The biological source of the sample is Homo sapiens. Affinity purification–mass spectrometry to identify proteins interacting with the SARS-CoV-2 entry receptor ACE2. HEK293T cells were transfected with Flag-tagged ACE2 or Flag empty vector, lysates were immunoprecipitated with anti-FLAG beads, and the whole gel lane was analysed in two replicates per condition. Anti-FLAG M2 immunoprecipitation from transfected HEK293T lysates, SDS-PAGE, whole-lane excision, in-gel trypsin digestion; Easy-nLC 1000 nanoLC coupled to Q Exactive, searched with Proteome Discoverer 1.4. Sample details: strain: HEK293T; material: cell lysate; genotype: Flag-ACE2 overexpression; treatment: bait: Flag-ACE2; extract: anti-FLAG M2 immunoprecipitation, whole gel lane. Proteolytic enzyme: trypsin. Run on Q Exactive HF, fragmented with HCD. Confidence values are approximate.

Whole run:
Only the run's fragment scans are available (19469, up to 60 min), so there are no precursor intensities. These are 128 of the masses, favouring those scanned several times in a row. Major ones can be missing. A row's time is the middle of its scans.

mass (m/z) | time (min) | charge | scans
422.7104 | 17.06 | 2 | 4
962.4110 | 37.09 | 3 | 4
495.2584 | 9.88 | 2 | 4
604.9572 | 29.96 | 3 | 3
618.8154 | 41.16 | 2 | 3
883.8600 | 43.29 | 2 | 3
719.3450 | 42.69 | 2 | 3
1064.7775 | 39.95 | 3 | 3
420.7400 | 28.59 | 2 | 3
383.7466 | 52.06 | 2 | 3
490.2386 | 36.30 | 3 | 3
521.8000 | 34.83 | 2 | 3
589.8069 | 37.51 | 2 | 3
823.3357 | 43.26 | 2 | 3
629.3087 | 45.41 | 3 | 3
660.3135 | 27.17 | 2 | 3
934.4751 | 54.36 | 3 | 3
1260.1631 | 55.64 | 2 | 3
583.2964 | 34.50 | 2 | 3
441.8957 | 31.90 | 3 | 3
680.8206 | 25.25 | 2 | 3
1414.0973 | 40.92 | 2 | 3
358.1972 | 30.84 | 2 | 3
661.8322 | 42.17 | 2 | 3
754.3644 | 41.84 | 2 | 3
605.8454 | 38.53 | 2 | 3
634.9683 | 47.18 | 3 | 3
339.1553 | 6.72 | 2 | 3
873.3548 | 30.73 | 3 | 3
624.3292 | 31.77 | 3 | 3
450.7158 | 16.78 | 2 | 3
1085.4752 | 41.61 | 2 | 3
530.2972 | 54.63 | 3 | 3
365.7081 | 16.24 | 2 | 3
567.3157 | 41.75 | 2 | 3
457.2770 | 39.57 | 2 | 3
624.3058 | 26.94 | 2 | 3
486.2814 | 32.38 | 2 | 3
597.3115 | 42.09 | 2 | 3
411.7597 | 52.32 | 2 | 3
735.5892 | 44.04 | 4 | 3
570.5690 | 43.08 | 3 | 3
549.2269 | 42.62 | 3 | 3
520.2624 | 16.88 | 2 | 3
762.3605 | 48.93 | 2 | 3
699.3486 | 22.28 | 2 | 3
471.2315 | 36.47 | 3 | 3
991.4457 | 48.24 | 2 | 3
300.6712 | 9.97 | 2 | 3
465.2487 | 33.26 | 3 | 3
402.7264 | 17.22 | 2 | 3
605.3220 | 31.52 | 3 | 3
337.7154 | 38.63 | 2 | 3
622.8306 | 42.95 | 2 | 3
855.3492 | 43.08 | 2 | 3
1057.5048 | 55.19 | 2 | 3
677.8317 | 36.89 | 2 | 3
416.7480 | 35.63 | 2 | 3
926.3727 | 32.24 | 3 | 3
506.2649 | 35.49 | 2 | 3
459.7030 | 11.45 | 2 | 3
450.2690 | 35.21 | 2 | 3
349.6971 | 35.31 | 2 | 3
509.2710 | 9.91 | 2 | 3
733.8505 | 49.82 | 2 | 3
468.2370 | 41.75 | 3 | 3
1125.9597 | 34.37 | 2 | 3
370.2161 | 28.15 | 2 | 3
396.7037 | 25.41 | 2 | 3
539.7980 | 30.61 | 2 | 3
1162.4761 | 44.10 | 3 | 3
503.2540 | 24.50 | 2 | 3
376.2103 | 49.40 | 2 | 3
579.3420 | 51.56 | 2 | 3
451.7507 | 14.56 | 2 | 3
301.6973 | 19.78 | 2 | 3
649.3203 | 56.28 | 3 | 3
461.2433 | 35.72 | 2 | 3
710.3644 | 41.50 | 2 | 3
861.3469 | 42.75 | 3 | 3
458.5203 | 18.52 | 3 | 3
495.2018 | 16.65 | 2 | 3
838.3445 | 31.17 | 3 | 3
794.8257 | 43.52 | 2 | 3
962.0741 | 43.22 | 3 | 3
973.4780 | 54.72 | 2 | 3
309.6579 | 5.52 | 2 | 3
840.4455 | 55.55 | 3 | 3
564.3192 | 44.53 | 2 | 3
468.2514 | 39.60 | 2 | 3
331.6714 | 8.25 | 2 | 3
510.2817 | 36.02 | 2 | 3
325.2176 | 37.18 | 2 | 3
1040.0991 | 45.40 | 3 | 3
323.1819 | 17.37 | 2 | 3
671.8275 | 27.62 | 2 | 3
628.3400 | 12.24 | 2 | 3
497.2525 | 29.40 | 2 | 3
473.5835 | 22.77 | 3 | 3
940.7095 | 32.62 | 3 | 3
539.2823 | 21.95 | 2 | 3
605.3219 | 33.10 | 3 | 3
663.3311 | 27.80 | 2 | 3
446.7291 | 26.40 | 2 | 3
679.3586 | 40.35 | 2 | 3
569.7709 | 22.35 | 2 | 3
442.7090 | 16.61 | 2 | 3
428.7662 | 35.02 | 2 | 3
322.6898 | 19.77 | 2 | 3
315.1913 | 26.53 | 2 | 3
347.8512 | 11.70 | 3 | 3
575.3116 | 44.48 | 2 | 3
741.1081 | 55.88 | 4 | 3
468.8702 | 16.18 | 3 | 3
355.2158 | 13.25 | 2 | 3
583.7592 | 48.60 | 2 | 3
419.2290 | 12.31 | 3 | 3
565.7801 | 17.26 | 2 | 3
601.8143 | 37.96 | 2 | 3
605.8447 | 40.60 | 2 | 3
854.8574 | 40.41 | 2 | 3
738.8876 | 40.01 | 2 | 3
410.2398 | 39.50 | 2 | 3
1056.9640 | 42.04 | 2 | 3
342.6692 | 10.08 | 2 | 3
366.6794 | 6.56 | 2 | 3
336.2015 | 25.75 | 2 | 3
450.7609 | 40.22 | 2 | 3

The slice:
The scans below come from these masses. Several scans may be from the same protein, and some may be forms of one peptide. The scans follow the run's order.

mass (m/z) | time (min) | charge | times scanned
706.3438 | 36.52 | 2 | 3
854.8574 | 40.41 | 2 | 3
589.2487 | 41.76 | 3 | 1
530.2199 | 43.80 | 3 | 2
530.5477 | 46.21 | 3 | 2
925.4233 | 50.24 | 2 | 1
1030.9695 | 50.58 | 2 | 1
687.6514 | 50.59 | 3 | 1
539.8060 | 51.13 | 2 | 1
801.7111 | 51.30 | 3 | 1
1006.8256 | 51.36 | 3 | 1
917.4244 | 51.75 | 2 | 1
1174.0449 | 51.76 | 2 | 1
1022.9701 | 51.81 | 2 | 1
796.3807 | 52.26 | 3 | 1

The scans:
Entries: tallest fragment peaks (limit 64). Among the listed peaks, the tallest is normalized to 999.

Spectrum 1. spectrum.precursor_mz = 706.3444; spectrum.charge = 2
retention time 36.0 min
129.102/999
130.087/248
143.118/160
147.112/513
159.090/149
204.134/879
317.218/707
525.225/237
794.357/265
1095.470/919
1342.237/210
Peak labels:
129.102 → y1-H2O
1095.470 → b9
204.134 → y2
317.218 → y3
147.112 → y1
794.357 → b7
130.087 → y1-NH3
525.225 → b4
159.090 → Imm-W
Putative peptide: (cam)-AVC(cam)HPTAWDLGK
ID confidence: very low, 20%
Alternatives: AVC(cam)H(cam)PTAWDLGK [very low, 20%]
Same sequence; the site is what is uncertain.
From: Angiotensin-converting enzyme 2 (ACE2, Q9BYF1), if the peptide is right

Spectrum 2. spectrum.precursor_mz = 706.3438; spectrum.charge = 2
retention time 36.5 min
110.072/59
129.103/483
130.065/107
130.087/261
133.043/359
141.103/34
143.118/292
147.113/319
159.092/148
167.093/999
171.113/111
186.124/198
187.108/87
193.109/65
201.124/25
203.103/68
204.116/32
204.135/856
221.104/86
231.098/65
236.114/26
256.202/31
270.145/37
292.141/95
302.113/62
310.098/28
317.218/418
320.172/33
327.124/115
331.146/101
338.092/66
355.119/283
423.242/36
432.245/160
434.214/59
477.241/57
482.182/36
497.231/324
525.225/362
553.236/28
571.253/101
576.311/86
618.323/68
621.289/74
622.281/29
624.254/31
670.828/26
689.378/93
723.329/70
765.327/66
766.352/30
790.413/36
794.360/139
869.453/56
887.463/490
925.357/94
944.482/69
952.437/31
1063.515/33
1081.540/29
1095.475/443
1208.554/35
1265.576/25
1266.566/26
Peak labels:
204.135 → y2
887.463 → y8
129.103 → y1-H2O
1095.475 → b9
317.218 → y3
525.225 → b4
133.043 → Imm-C(cam)
497.231 → a4
147.113 → y1
143.118 → a2
355.119 → internal C(cam)H(cam)
130.087 → y1-NH3
186.124 → y2-H2O
432.245 → y4
159.092 → Imm-W
794.360 → b7
327.124 → internal C(cam)H(cam)-CO
171.113 → b2
331.146 → b3
571.253 → internal PTAWD
292.141 → internal H(cam)P
187.108 → y2-NH3
621.289 → y10++
723.329 → b6
618.323 → y5
302.113 → internal WD
110.072 → Imm-H
869.453 → y8-H2O
270.145 → internal PTA
790.413 → y7
1208.554 → b10
622.281 → b5
1081.540 → y9
670.828 → y11++
1265.576 → b11
Putative peptide: AVC(cam)H(cam)PTAWDLGK
ID confidence: high, 90%
Alternatives: nothing close
From: Angiotensin-converting enzyme 2 (ACE2, Q9BYF1)

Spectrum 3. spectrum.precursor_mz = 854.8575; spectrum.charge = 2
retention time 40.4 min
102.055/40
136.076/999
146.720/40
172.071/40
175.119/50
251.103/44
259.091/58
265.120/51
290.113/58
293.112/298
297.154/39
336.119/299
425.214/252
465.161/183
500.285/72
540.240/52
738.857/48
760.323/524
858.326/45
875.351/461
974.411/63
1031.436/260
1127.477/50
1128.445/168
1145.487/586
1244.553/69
Peak labels:
136.076 → Imm-Y
1145.487 → y10
760.323 → y6
875.351 → y7
336.119 → b3
293.112 → internal YE
1031.436 → y9
425.214 → y3
465.161 → b4
1244.553 → y11
974.411 → y8
540.240 → y4
265.120 → internal YE-CO
175.119 → y1
1127.477 → y10-H2O
858.326 → y7-NH3
251.103 → internal YS
102.055 → Imm-E
172.071 → internal NG
Putative peptide: GDYEVNGVDGYDYSR
ID confidence: very high, 99%
Alternatives: nothing close
From: Angiotensin-converting enzyme 2 (ACE2, Q9BYF1)

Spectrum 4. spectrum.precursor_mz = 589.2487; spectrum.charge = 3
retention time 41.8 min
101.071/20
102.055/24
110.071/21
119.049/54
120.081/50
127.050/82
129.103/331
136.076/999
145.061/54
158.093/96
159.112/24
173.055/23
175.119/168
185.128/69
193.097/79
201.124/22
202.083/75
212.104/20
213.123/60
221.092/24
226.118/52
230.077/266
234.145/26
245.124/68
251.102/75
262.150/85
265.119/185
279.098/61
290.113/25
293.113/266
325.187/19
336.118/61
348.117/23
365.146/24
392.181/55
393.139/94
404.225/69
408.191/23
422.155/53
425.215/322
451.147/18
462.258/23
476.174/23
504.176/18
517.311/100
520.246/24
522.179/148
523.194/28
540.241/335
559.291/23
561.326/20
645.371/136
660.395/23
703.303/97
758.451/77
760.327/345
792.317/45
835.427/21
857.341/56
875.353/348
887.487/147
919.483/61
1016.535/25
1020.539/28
Against scan 3, the neutral mass is about 57.02 Da heavier. The peaks in common include scan 3's y1, y3, y4, y6 and y7. Shifted by that mass: scan 3's b3 to 393.139, b4 to 522.179.
Peak labels:
136.076 → Imm-Y
875.353 → y7
760.327 → y6
540.241 → y4
425.215 → y3
230.077 → b2
293.113 → internal YE
265.119 → internal YE-CO
175.119 → y1
522.179 → b4
703.303 → y5
158.093 → y1-NH3
393.139 → b3
262.150 → y2
193.097 → internal GY-CO
202.083 → a2
251.102 → internal YS
245.124 → y2-NH3
336.118 → internal DGY
279.098 → internal DY
857.341 → y7-H2O
392.181 → internal YEV
145.061 → internal DG-CO
792.317 → b7
365.146 → a3
221.092 → internal GY
102.055 → Imm-E
408.191 → y3-NH3
173.055 → internal DG
504.176 → b4-H2O
451.147 → internal DGYD
Putative peptide: (cam)-GDYEVNGVDGYDYSR
ID confidence: moderate, 65%
Alternatives: nothing close
From: Angiotensin-converting enzyme 2 (ACE2, Q9BYF1), if the peptide is right

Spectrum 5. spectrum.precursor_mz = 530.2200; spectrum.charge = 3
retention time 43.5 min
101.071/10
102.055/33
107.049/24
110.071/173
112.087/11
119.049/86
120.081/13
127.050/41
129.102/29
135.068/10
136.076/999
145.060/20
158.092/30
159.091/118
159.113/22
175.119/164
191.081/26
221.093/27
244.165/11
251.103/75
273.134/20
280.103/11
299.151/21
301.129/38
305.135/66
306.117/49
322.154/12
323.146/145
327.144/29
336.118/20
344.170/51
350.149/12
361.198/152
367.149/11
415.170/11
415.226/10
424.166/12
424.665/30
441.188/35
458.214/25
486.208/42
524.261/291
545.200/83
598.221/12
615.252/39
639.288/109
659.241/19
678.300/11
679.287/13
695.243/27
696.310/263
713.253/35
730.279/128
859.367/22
Peak labels:
136.076 → Imm-Y
524.261 → y3
696.310 → y5
110.071 → Imm-H
175.119 → y1
361.198 → y2
323.146 → b3
730.279 → b6
159.091 → Imm-W
639.288 → y4
545.200 → internal HYED
305.135 → b3-H2O
344.170 → y2-NH3
306.117 → b3-NH3
486.208 → b4
615.252 → b5
301.129 → internal HY
713.253 → b6-NH3
102.055 → Imm-E
158.092 → a2
221.093 → internal YG
458.214 → a4
859.367 → y6
336.118 → internal DYG
273.134 → internal HY-CO
679.287 → y5-NH3
350.149 → internal YW
322.154 → internal YW-CO
598.221 → b5-NH3
678.300 → y5-H2O
415.170 → internal NHY
112.087 → Imm-R-NH3
Putative peptide: ANHYEDYGDYWR
ID confidence: very high, 99%
Alternatives: nothing close
From: Angiotensin-converting enzyme 2 (ACE2, Q9BYF1)

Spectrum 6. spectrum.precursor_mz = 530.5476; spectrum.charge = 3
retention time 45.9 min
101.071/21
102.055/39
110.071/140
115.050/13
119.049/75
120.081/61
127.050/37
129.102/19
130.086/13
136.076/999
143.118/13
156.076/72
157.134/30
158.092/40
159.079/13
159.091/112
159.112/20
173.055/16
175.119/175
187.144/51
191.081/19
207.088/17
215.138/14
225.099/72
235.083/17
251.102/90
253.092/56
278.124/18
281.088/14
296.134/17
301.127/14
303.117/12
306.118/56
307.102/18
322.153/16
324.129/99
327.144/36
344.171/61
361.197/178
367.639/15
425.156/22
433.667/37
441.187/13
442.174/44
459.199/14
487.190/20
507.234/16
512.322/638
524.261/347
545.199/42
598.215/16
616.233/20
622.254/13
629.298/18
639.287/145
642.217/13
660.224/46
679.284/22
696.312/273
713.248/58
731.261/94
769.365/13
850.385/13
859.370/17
Relative to scan 5, the neutral mass is about 0.98 Da heavier. The peaks in common include that scan's y1, y2, y3, y4, y5 and y6. Moved by the same mass: scan 5's b3 to 324.129, b4 to 487.190, b5 to 616.233, b6 to 731.261.
Peak labels:
136.076 → Imm-Y
524.261 → y3
696.312 → y5
361.197 → y2
175.119 → y1
639.287 → y4
110.071 → Imm-H
159.091 → Imm-W
324.129 → b3
731.261 → b6
225.099 → internal N(deam)H-CO
344.171 → y2-NH3
713.248 → b6-H2O
306.118 → b3-H2O
253.092 → internal N(deam)H
545.199 → internal N(deam)HYE
158.092 → y1-NH3
102.055 → Imm-E
679.284 → y5-NH3
487.190 → b4
616.233 → b5
307.102 → b3-NH3
296.134 → a3
859.370 → y6
507.234 → y3-NH3
173.055 → internal GD
301.127 → internal HY
459.199 → a4
622.254 → y4-NH3
Putative peptide: AN(deam)HYEDYGDYWR
ID confidence: high, 95%
Alternatives: nothing close
From: Angiotensin-converting enzyme 2 (ACE2, Q9BYF1)

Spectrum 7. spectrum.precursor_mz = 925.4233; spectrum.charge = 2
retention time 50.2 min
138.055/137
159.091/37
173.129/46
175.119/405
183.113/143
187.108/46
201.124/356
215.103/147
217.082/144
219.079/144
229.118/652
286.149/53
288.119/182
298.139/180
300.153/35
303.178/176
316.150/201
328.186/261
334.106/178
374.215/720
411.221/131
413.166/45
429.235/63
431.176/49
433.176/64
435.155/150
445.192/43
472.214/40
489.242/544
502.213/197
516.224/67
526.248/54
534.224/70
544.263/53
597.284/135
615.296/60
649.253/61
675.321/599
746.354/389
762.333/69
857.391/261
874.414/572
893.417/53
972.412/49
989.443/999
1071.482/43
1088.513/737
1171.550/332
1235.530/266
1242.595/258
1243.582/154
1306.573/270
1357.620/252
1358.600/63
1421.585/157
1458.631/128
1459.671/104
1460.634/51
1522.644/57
Peak labels:
989.443 → y8
1088.513 → y9
374.215 → y3
229.118 → b2
675.321 → y5
874.414 → y7
489.242 → y4
175.119 → y1
746.354 → y6
201.124 → a2
1171.550 → y10-CH4SO
1306.573 → y11
328.186 → b3
857.391 → y7-NH3
316.150 → internal DVT
288.119 → internal TDA
298.139 → internal DVT-H2O
334.106 → internal DAM(ox)
303.178 → y2
435.155 → internal TDAM(ox)
215.103 → internal DV
219.079 → internal AM(ox)
217.082 → internal TD
597.284 → b6-H2O
411.221 → b4-H2O
1458.631 → b13-H2O
762.333 → b7
433.176 → internal DAM(ox)V
429.235 → b4
615.296 → b6
1522.644 → y13
526.248 → b5-H2O
286.149 → y2-NH3
893.417 → precursor-CH4SO++
544.263 → b5
431.176 → internal DVTD
972.412 → y8-NH3
187.108 → internal DV-CO
1071.482 → y9-NH3
472.214 → y4-NH3
159.091 → Imm-W
Putative peptide: IDVTDAM(ox)VDQAWDAQR
ID confidence: very high, 99%
Alternatives: nothing close
From: Angiotensin-converting enzyme 2 (ACE2, Q9BYF1)

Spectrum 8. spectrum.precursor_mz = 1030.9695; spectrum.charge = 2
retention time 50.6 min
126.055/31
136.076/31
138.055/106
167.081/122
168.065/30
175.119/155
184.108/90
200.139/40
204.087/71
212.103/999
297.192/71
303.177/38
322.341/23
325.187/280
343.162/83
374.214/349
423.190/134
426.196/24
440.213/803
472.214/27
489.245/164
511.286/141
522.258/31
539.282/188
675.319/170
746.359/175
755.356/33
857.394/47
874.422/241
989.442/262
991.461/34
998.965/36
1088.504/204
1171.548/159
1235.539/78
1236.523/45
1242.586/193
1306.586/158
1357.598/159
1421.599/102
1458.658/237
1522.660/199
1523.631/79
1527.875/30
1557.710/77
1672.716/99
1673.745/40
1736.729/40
Against scan 7, the neutral mass is about 211.09 Da heavier. Recurring here: scan 7's y4, y5, y6, y7, y8, y9, y11 and y13. Shifted by that mass: scan 7's b2 to 440.213 (b4 here), b3 to 539.282 (b5 here), b5 to 755.356 (b7 here).
Peak labels:
212.103 → b2
440.213 → b4
374.214 → y3
325.187 → b3
989.442 → y8
874.422 → y7
1458.658 → y13-CH4SO
1088.504 → y9
1522.660 → y13
1242.586 → y11-CH4SO
539.282 → b5
746.359 → y6
675.319 → y5
489.245 → y4
1171.548 → y10-CH4SO
1306.586 → y11
175.119 → y1
511.286 → a5
423.190 → b4-NH3
1421.599 → y12
184.108 → a2
343.162 → internal NID
1235.539 → y10
297.192 → a3
857.394 → y7-NH3
303.177 → y2
998.965 → precursor-CH4SO++
755.356 → b7
522.258 → b5-NH3
472.214 → y4-NH3
Putative peptide: PNIDVTDAM(ox)VDQAWDAQR
ID confidence: very high, 99%
Alternatives: nothing close
From: Angiotensin-converting enzyme 2 (ACE2, Q9BYF1)

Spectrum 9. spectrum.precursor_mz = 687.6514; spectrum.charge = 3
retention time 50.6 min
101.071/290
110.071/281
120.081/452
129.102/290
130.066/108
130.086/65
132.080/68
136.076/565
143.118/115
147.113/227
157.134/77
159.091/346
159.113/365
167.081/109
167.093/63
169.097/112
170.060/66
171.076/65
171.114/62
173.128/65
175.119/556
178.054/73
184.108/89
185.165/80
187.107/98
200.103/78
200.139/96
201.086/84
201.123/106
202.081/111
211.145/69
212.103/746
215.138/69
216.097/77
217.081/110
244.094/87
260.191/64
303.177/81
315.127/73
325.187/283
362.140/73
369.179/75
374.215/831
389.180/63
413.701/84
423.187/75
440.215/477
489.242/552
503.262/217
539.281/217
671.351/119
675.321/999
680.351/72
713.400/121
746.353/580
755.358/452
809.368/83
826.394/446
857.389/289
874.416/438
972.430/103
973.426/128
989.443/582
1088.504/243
The same neutral mass as scan 8, at another charge and at about the same time. Recurring here: scan 8's y2, y3, y4, y5, y6, y7, y8 and y9.
Peak labels:
675.321 → y5
374.215 → y3
212.103 → b2
989.443 → y8
746.353 → y6
175.119 → y1
489.242 → y4
440.215 → b4
755.358 → b7
826.394 → b8
874.416 → y7
159.091 → Imm-W
101.071 → Imm-Q
857.389 → y7-NH3
325.187 → b3
1088.504 → y9
539.281 → b5
973.426 → b9
217.081 → internal TD
201.123 → internal VT
184.108 → a2
244.094 → internal DQ
809.368 → b8-NH3
303.177 → y2
200.103 → internal QA
216.097 → internal DQ-CO
423.187 → b4-NH3
362.140 → internal M(ox)VD
315.127 → internal DQA
173.128 → internal VT-CO
Putative peptide: PNIDVTDAM(ox)VDQAWDAQR
ID confidence: very high, 99%
Alternatives: nothing close
From: Angiotensin-converting enzyme 2 (ACE2, Q9BYF1)

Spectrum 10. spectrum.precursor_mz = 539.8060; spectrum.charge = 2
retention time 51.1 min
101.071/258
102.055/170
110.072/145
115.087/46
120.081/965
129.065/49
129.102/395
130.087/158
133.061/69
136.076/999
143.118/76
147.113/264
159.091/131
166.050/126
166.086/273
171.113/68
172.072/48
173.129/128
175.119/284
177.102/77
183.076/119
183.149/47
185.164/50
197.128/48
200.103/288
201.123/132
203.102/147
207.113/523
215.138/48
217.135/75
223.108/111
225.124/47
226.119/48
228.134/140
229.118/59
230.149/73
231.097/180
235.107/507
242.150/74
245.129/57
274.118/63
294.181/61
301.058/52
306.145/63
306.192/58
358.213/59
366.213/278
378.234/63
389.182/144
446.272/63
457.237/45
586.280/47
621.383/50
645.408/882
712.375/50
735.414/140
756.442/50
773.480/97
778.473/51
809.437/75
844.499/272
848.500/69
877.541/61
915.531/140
Peak labels:
136.076 → Imm-Y
120.081 → Imm-F
645.408 → y5
207.113 → a2
235.107 → b2
200.103 → internal AQ
175.119 → y1
844.499 → y7
101.071 → Imm-Q
915.531 → y8
217.135 → internal PF-CO
306.145 → b3
358.213 → internal PFL
245.129 → internal PF
756.442 → y6-NH3
226.119 → internal QP
Putative peptide: YAAQPFLLR
ID confidence: very high, 98%
Alternatives: nothing close
From: Angiotensin-converting enzyme 2 (ACE2, Q9BYF1)

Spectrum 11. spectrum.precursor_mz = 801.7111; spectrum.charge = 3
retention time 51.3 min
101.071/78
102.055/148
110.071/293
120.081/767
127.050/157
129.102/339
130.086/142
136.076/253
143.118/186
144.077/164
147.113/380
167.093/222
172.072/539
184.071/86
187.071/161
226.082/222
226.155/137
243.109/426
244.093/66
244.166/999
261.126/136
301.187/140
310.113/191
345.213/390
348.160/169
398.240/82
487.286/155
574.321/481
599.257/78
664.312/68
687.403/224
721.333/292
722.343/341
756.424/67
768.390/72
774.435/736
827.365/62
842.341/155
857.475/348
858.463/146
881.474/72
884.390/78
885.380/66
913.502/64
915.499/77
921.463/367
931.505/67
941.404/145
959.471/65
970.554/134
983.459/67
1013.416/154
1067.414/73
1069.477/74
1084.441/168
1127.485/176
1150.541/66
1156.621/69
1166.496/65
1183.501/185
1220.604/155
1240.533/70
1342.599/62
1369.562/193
Peak labels:
244.166 → y2
120.081 → Imm-F
774.435 → y8
172.072 → b2
574.321 → y6
243.109 → b3
345.213 → y3
147.113 → y1
921.463 → y9
857.475 → y9-CH4SO
129.102 → y1-H2O
110.071 → Imm-H
687.403 → y7
226.082 → b3-NH3
1369.562 → b13
1183.501 → b11
348.160 → internal IM(ox)S
1084.441 → b10
144.077 → a2
187.071 → internal EG
1220.604 → y12
487.286 → y5
1013.416 → b9
102.055 → Imm-E
130.086 → y1-NH3
226.155 → y2-H2O
261.126 → internal IM(ox)
970.554 → y10-CH4SO
398.240 → y4-H2O
1067.414 → b10-NH3
1240.533 → b12
1156.621 → y12-CH4SO
756.424 → y8-H2O
244.093 → internal NE
1166.496 → b11-NH3
959.471 → y18++
Putative peptide: NGANEGFH(cam)EAVGEIM(ox)SLSAATPK
ID confidence: low, 50%
Alternatives: NGANEGFHE(cam)AVGEIM(ox)SLSAATPK [very low, 20%]
Same sequence; the site is what is uncertain.
From: Angiotensin-converting enzyme 2 (ACE2, Q9BYF1), if the peptide is right

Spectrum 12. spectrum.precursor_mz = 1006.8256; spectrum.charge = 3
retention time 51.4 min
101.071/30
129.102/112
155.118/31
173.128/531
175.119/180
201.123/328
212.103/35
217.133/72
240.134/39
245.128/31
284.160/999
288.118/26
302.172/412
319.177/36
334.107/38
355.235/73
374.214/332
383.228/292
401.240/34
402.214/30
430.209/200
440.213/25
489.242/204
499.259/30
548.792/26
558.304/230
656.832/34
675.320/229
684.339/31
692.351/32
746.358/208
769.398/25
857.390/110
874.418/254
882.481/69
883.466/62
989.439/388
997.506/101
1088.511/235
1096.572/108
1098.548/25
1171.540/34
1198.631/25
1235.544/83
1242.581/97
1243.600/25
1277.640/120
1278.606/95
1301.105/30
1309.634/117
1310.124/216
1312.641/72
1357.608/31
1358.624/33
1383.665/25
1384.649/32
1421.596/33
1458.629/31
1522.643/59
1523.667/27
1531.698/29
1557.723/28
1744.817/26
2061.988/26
Against scan 9, this peptide measures about 957.52 Da heavier. The peaks in common include that scan's y1, y3, y4, y5, y6, y7, y8 and y9.
Peak labels:
284.160 → b3-H2O
173.128 → a2
302.172 → b3
989.439 → y8
374.214 → y3
201.123 → b2
383.228 → b4-H2O
874.418 → y7
1088.511 → y9
558.304 → internal PFGQK
675.320 → y5
746.358 → y6
489.242 → y4
430.209 → internal PFGQ
175.119 → y1
1309.634 → y23++
857.390 → y7-NH3
1242.581 → y11-CH4SO
1235.544 → y10
883.466 → b17-H2O++
1522.643 → y13
334.107 → internal DAM(ox)
212.103 → internal PN
401.240 → b4
1421.596 → y12
1357.608 → y12-CH4SO
245.128 → y4++
1301.105 → y23-NH3++
101.071 → Imm-Q
1557.723 → y14-CH4SO
288.118 → internal TDA
440.213 → internal PNID
Putative peptide: SLTVPFGQKPNIDVTDAM(ox)VDQAWDAQR
ID confidence: very high, 99%
Alternatives: nothing close
From: Angiotensin-converting enzyme 2 (ACE2, Q9BYF1)

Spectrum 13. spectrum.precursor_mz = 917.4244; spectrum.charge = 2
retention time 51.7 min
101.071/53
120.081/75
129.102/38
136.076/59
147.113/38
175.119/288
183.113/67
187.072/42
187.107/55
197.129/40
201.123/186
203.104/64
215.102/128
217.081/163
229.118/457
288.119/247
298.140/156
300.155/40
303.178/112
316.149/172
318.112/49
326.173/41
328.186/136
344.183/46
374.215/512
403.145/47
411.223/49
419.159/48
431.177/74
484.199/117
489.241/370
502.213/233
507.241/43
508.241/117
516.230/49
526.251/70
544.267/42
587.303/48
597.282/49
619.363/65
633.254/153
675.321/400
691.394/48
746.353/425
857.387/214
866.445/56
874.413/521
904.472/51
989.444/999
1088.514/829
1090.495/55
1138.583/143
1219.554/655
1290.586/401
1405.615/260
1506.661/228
Against scan 7, this peptide measures about 16.00 Da lighter. Shared peaks include scan 7's b5, y1, y2, y3, y4, y5, y7 and y8. Moved by the same mass: that scan's y11 to 1290.586, y13 to 1506.661.
Peak labels:
989.444 → y8
1219.554 → y10
874.413 → y7
374.215 → y3
229.118 → b2
1290.586 → y11
675.321 → y5
489.241 → y4
175.119 → y1
1405.615 → y12
288.119 → internal TDA
1506.661 → y13
857.387 → y7-NH3
201.123 → a2
316.149 → internal DVT
217.081 → internal TD
298.140 → internal DVT-H2O
328.186 → b3
215.102 → internal DV
303.178 → y2
431.177 → internal DVTD
526.251 → b5-H2O
187.107 → internal DV-CO
101.071 → Imm-Q
411.223 → b4-H2O
318.112 → internal DAM
597.282 → b6-H2O
419.159 → internal TDAM
187.072 → internal DA
544.267 → b5
Putative peptide: IDVTDAMVDQAWDAQR
ID confidence: very high, 99%
Alternatives: nothing close
From: Angiotensin-converting enzyme 2 (ACE2, Q9BYF1)

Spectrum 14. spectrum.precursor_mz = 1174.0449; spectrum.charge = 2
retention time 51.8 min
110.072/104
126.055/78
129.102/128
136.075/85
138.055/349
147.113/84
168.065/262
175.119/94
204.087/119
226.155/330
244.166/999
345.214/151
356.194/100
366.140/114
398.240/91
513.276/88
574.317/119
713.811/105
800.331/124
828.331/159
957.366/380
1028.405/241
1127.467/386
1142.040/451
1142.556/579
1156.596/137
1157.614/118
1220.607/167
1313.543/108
Peak labels:
244.166 → y2
1142.040 → precursor-CH4SO++
1127.467 → b11
957.366 → b9
226.155 → y2-H2O
1028.405 → b10
1220.607 → y12
828.331 → b8
345.214 → y3
129.102 → y1-H2O
800.331 → a8
574.317 → y6
1313.543 → b13
713.811 → b14++
110.072 → Imm-H
398.240 → y4-H2O
147.113 → y1
Putative peptide: N(deam)GANEGFHEAVGEIM(ox)SLSAATPK
ID confidence: moderate, 75%
Alternatives: NGAN(deam)EGFHEAVGEIM(ox)SLSAATPK [very low, 10%]
Same sequence; the site is what is uncertain.
From: Angiotensin-converting enzyme 2 (ACE2, Q9BYF1), if the peptide is right

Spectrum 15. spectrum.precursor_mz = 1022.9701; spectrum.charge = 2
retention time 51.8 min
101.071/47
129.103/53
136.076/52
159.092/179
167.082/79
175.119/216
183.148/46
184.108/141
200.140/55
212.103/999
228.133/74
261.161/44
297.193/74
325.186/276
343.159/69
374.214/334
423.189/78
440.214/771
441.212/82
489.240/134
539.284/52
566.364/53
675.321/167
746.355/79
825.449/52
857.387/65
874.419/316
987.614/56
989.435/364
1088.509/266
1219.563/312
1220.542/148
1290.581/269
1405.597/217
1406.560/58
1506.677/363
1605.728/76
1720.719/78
Against scan 8, the neutral mass is about 16.00 Da lighter. Recurring here: that scan's y1, y3, y4, y5, y6, y7, y8 and y9. Moved by the same mass: scan 8's y10 to 1219.563, y11 to 1290.581, y12 to 1405.597, y13 to 1506.677.
Peak labels:
212.103 → b2
440.214 → b4
989.435 → y8
1506.677 → y13
374.214 → y3
874.419 → y7
1219.563 → y10
325.186 → b3
1290.581 → y11
1088.509 → y9
1405.597 → y12
175.119 → y1
159.092 → Imm-W
675.321 → y5
184.108 → a2
489.240 → y4
746.355 → y6
423.189 → b4-NH3
1605.728 → y14
228.133 → internal NI
297.193 → a3
343.159 → internal NID
857.387 → y7-NH3
200.140 → internal NI-CO
539.284 → b5
101.071 → Imm-Q
Putative peptide: PNIDVTDAMVDQAWDAQR
ID confidence: very high, 99%
Alternatives: nothing close
From: Angiotensin-converting enzyme 2 (ACE2, Q9BYF1)

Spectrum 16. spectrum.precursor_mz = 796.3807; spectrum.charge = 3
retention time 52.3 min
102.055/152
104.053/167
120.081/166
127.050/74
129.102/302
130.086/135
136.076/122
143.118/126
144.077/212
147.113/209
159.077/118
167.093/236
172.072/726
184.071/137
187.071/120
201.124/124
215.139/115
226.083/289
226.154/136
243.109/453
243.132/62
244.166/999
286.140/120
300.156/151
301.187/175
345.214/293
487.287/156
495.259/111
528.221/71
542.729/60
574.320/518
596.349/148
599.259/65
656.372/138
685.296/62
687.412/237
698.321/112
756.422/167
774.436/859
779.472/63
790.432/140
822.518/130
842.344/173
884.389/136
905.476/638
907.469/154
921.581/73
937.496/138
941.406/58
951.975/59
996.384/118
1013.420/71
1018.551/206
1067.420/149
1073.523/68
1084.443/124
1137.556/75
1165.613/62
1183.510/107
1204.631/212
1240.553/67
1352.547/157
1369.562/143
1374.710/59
Peak labels:
244.166 → y2
774.436 → y8
172.072 → b2
905.476 → y9
574.320 → y6
243.109 → b3
129.102 → y1-H2O
345.214 → y3
226.083 → b3-NH3
687.412 → y7
144.077 → a2
1204.631 → y12
147.113 → y1
1018.551 → y10
842.344 → b16-NH3++
104.053 → Imm-M
756.422 → y8-H2O
120.081 → Imm-F
1352.547 → b13-NH3
487.287 → y5
102.055 → Imm-E
300.156 → internal EAV
1067.420 → b10-NH3
1369.562 → b13
226.154 → y2-H2O
130.086 → y1-NH3
1084.443 → b10
201.124 → internal SL
187.071 → internal EG
286.140 → internal VGE
159.077 → internal SA
996.384 → b9-NH3
215.139 → internal EI-CO
1183.510 → b11
1013.420 → b9
528.221 → internal EGFH(cam)
1240.553 → b12
243.132 → internal EI
685.296 → b13++
542.729 → b10++
1374.710 → y14
Putative peptide: NGANEGFH(cam)EAVGEIMSLSAATPK
ID confidence: low, 40%
Alternatives: NGANEGFHE(cam)AVGEIMSLSAATPK [very low, 15%]; NGANE(cam)GFHEAVGEIMSLSAATPK [very low, 15%]
Same sequence; the site is what is uncertain.
From: Angiotensin-converting enzyme 2 (ACE2, Q9BYF1), if the peptide is right

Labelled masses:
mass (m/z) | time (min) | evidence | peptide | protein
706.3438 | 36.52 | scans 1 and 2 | AVC(cam)H(cam)PTAWDLGK | ACE2
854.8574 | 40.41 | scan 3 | GDYEVNGVDGYDYSR | ACE2
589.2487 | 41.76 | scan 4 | (cam)-GDYEVNGVDGYDYSR (uncertain) | ACE2, if the peptide is right
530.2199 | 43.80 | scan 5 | ANHYEDYGDYWR | ACE2
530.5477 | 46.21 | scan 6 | AN(deam)HYEDYGDYWR | ACE2
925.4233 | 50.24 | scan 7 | IDVTDAM(ox)VDQAWDAQR | ACE2
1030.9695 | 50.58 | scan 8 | PNIDVTDAM(ox)VDQAWDAQR | ACE2
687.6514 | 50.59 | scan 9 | PNIDVTDAM(ox)VDQAWDAQR | ACE2
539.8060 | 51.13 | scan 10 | YAAQPFLLR | ACE2
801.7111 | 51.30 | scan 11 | NGANEGFH(cam)EAVGEIM(ox)SLSAATPK (uncertain) | ACE2, if the peptide is right
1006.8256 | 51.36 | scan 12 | SLTVPFGQKPNIDVTDAM(ox)VDQAWDAQR | ACE2
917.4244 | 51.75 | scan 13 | IDVTDAMVDQAWDAQR | ACE2
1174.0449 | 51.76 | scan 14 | N(deam)GANEGFHEAVGEIM(ox)SLSAATPK (uncertain) | ACE2, if the peptide is right
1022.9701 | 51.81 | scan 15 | PNIDVTDAMVDQAWDAQR | ACE2
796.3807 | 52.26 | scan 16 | NGANEGFH(cam)EAVGEIMSLSAATPK (only a guess) | ACE2, if the peptide is right

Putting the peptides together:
- Scans 2, 3, 5, 6, 7, 8, 9, 10, 12, 13 and 15: 7 peptides of Angiotensin-converting enzyme 2 (ACE2, Q9BYF1). These scans cover residues 193-219, 280-306, 342-353 and 385-393 of its 805 residues. Scans 1, 4, 11, 14 and 16 may belong here too.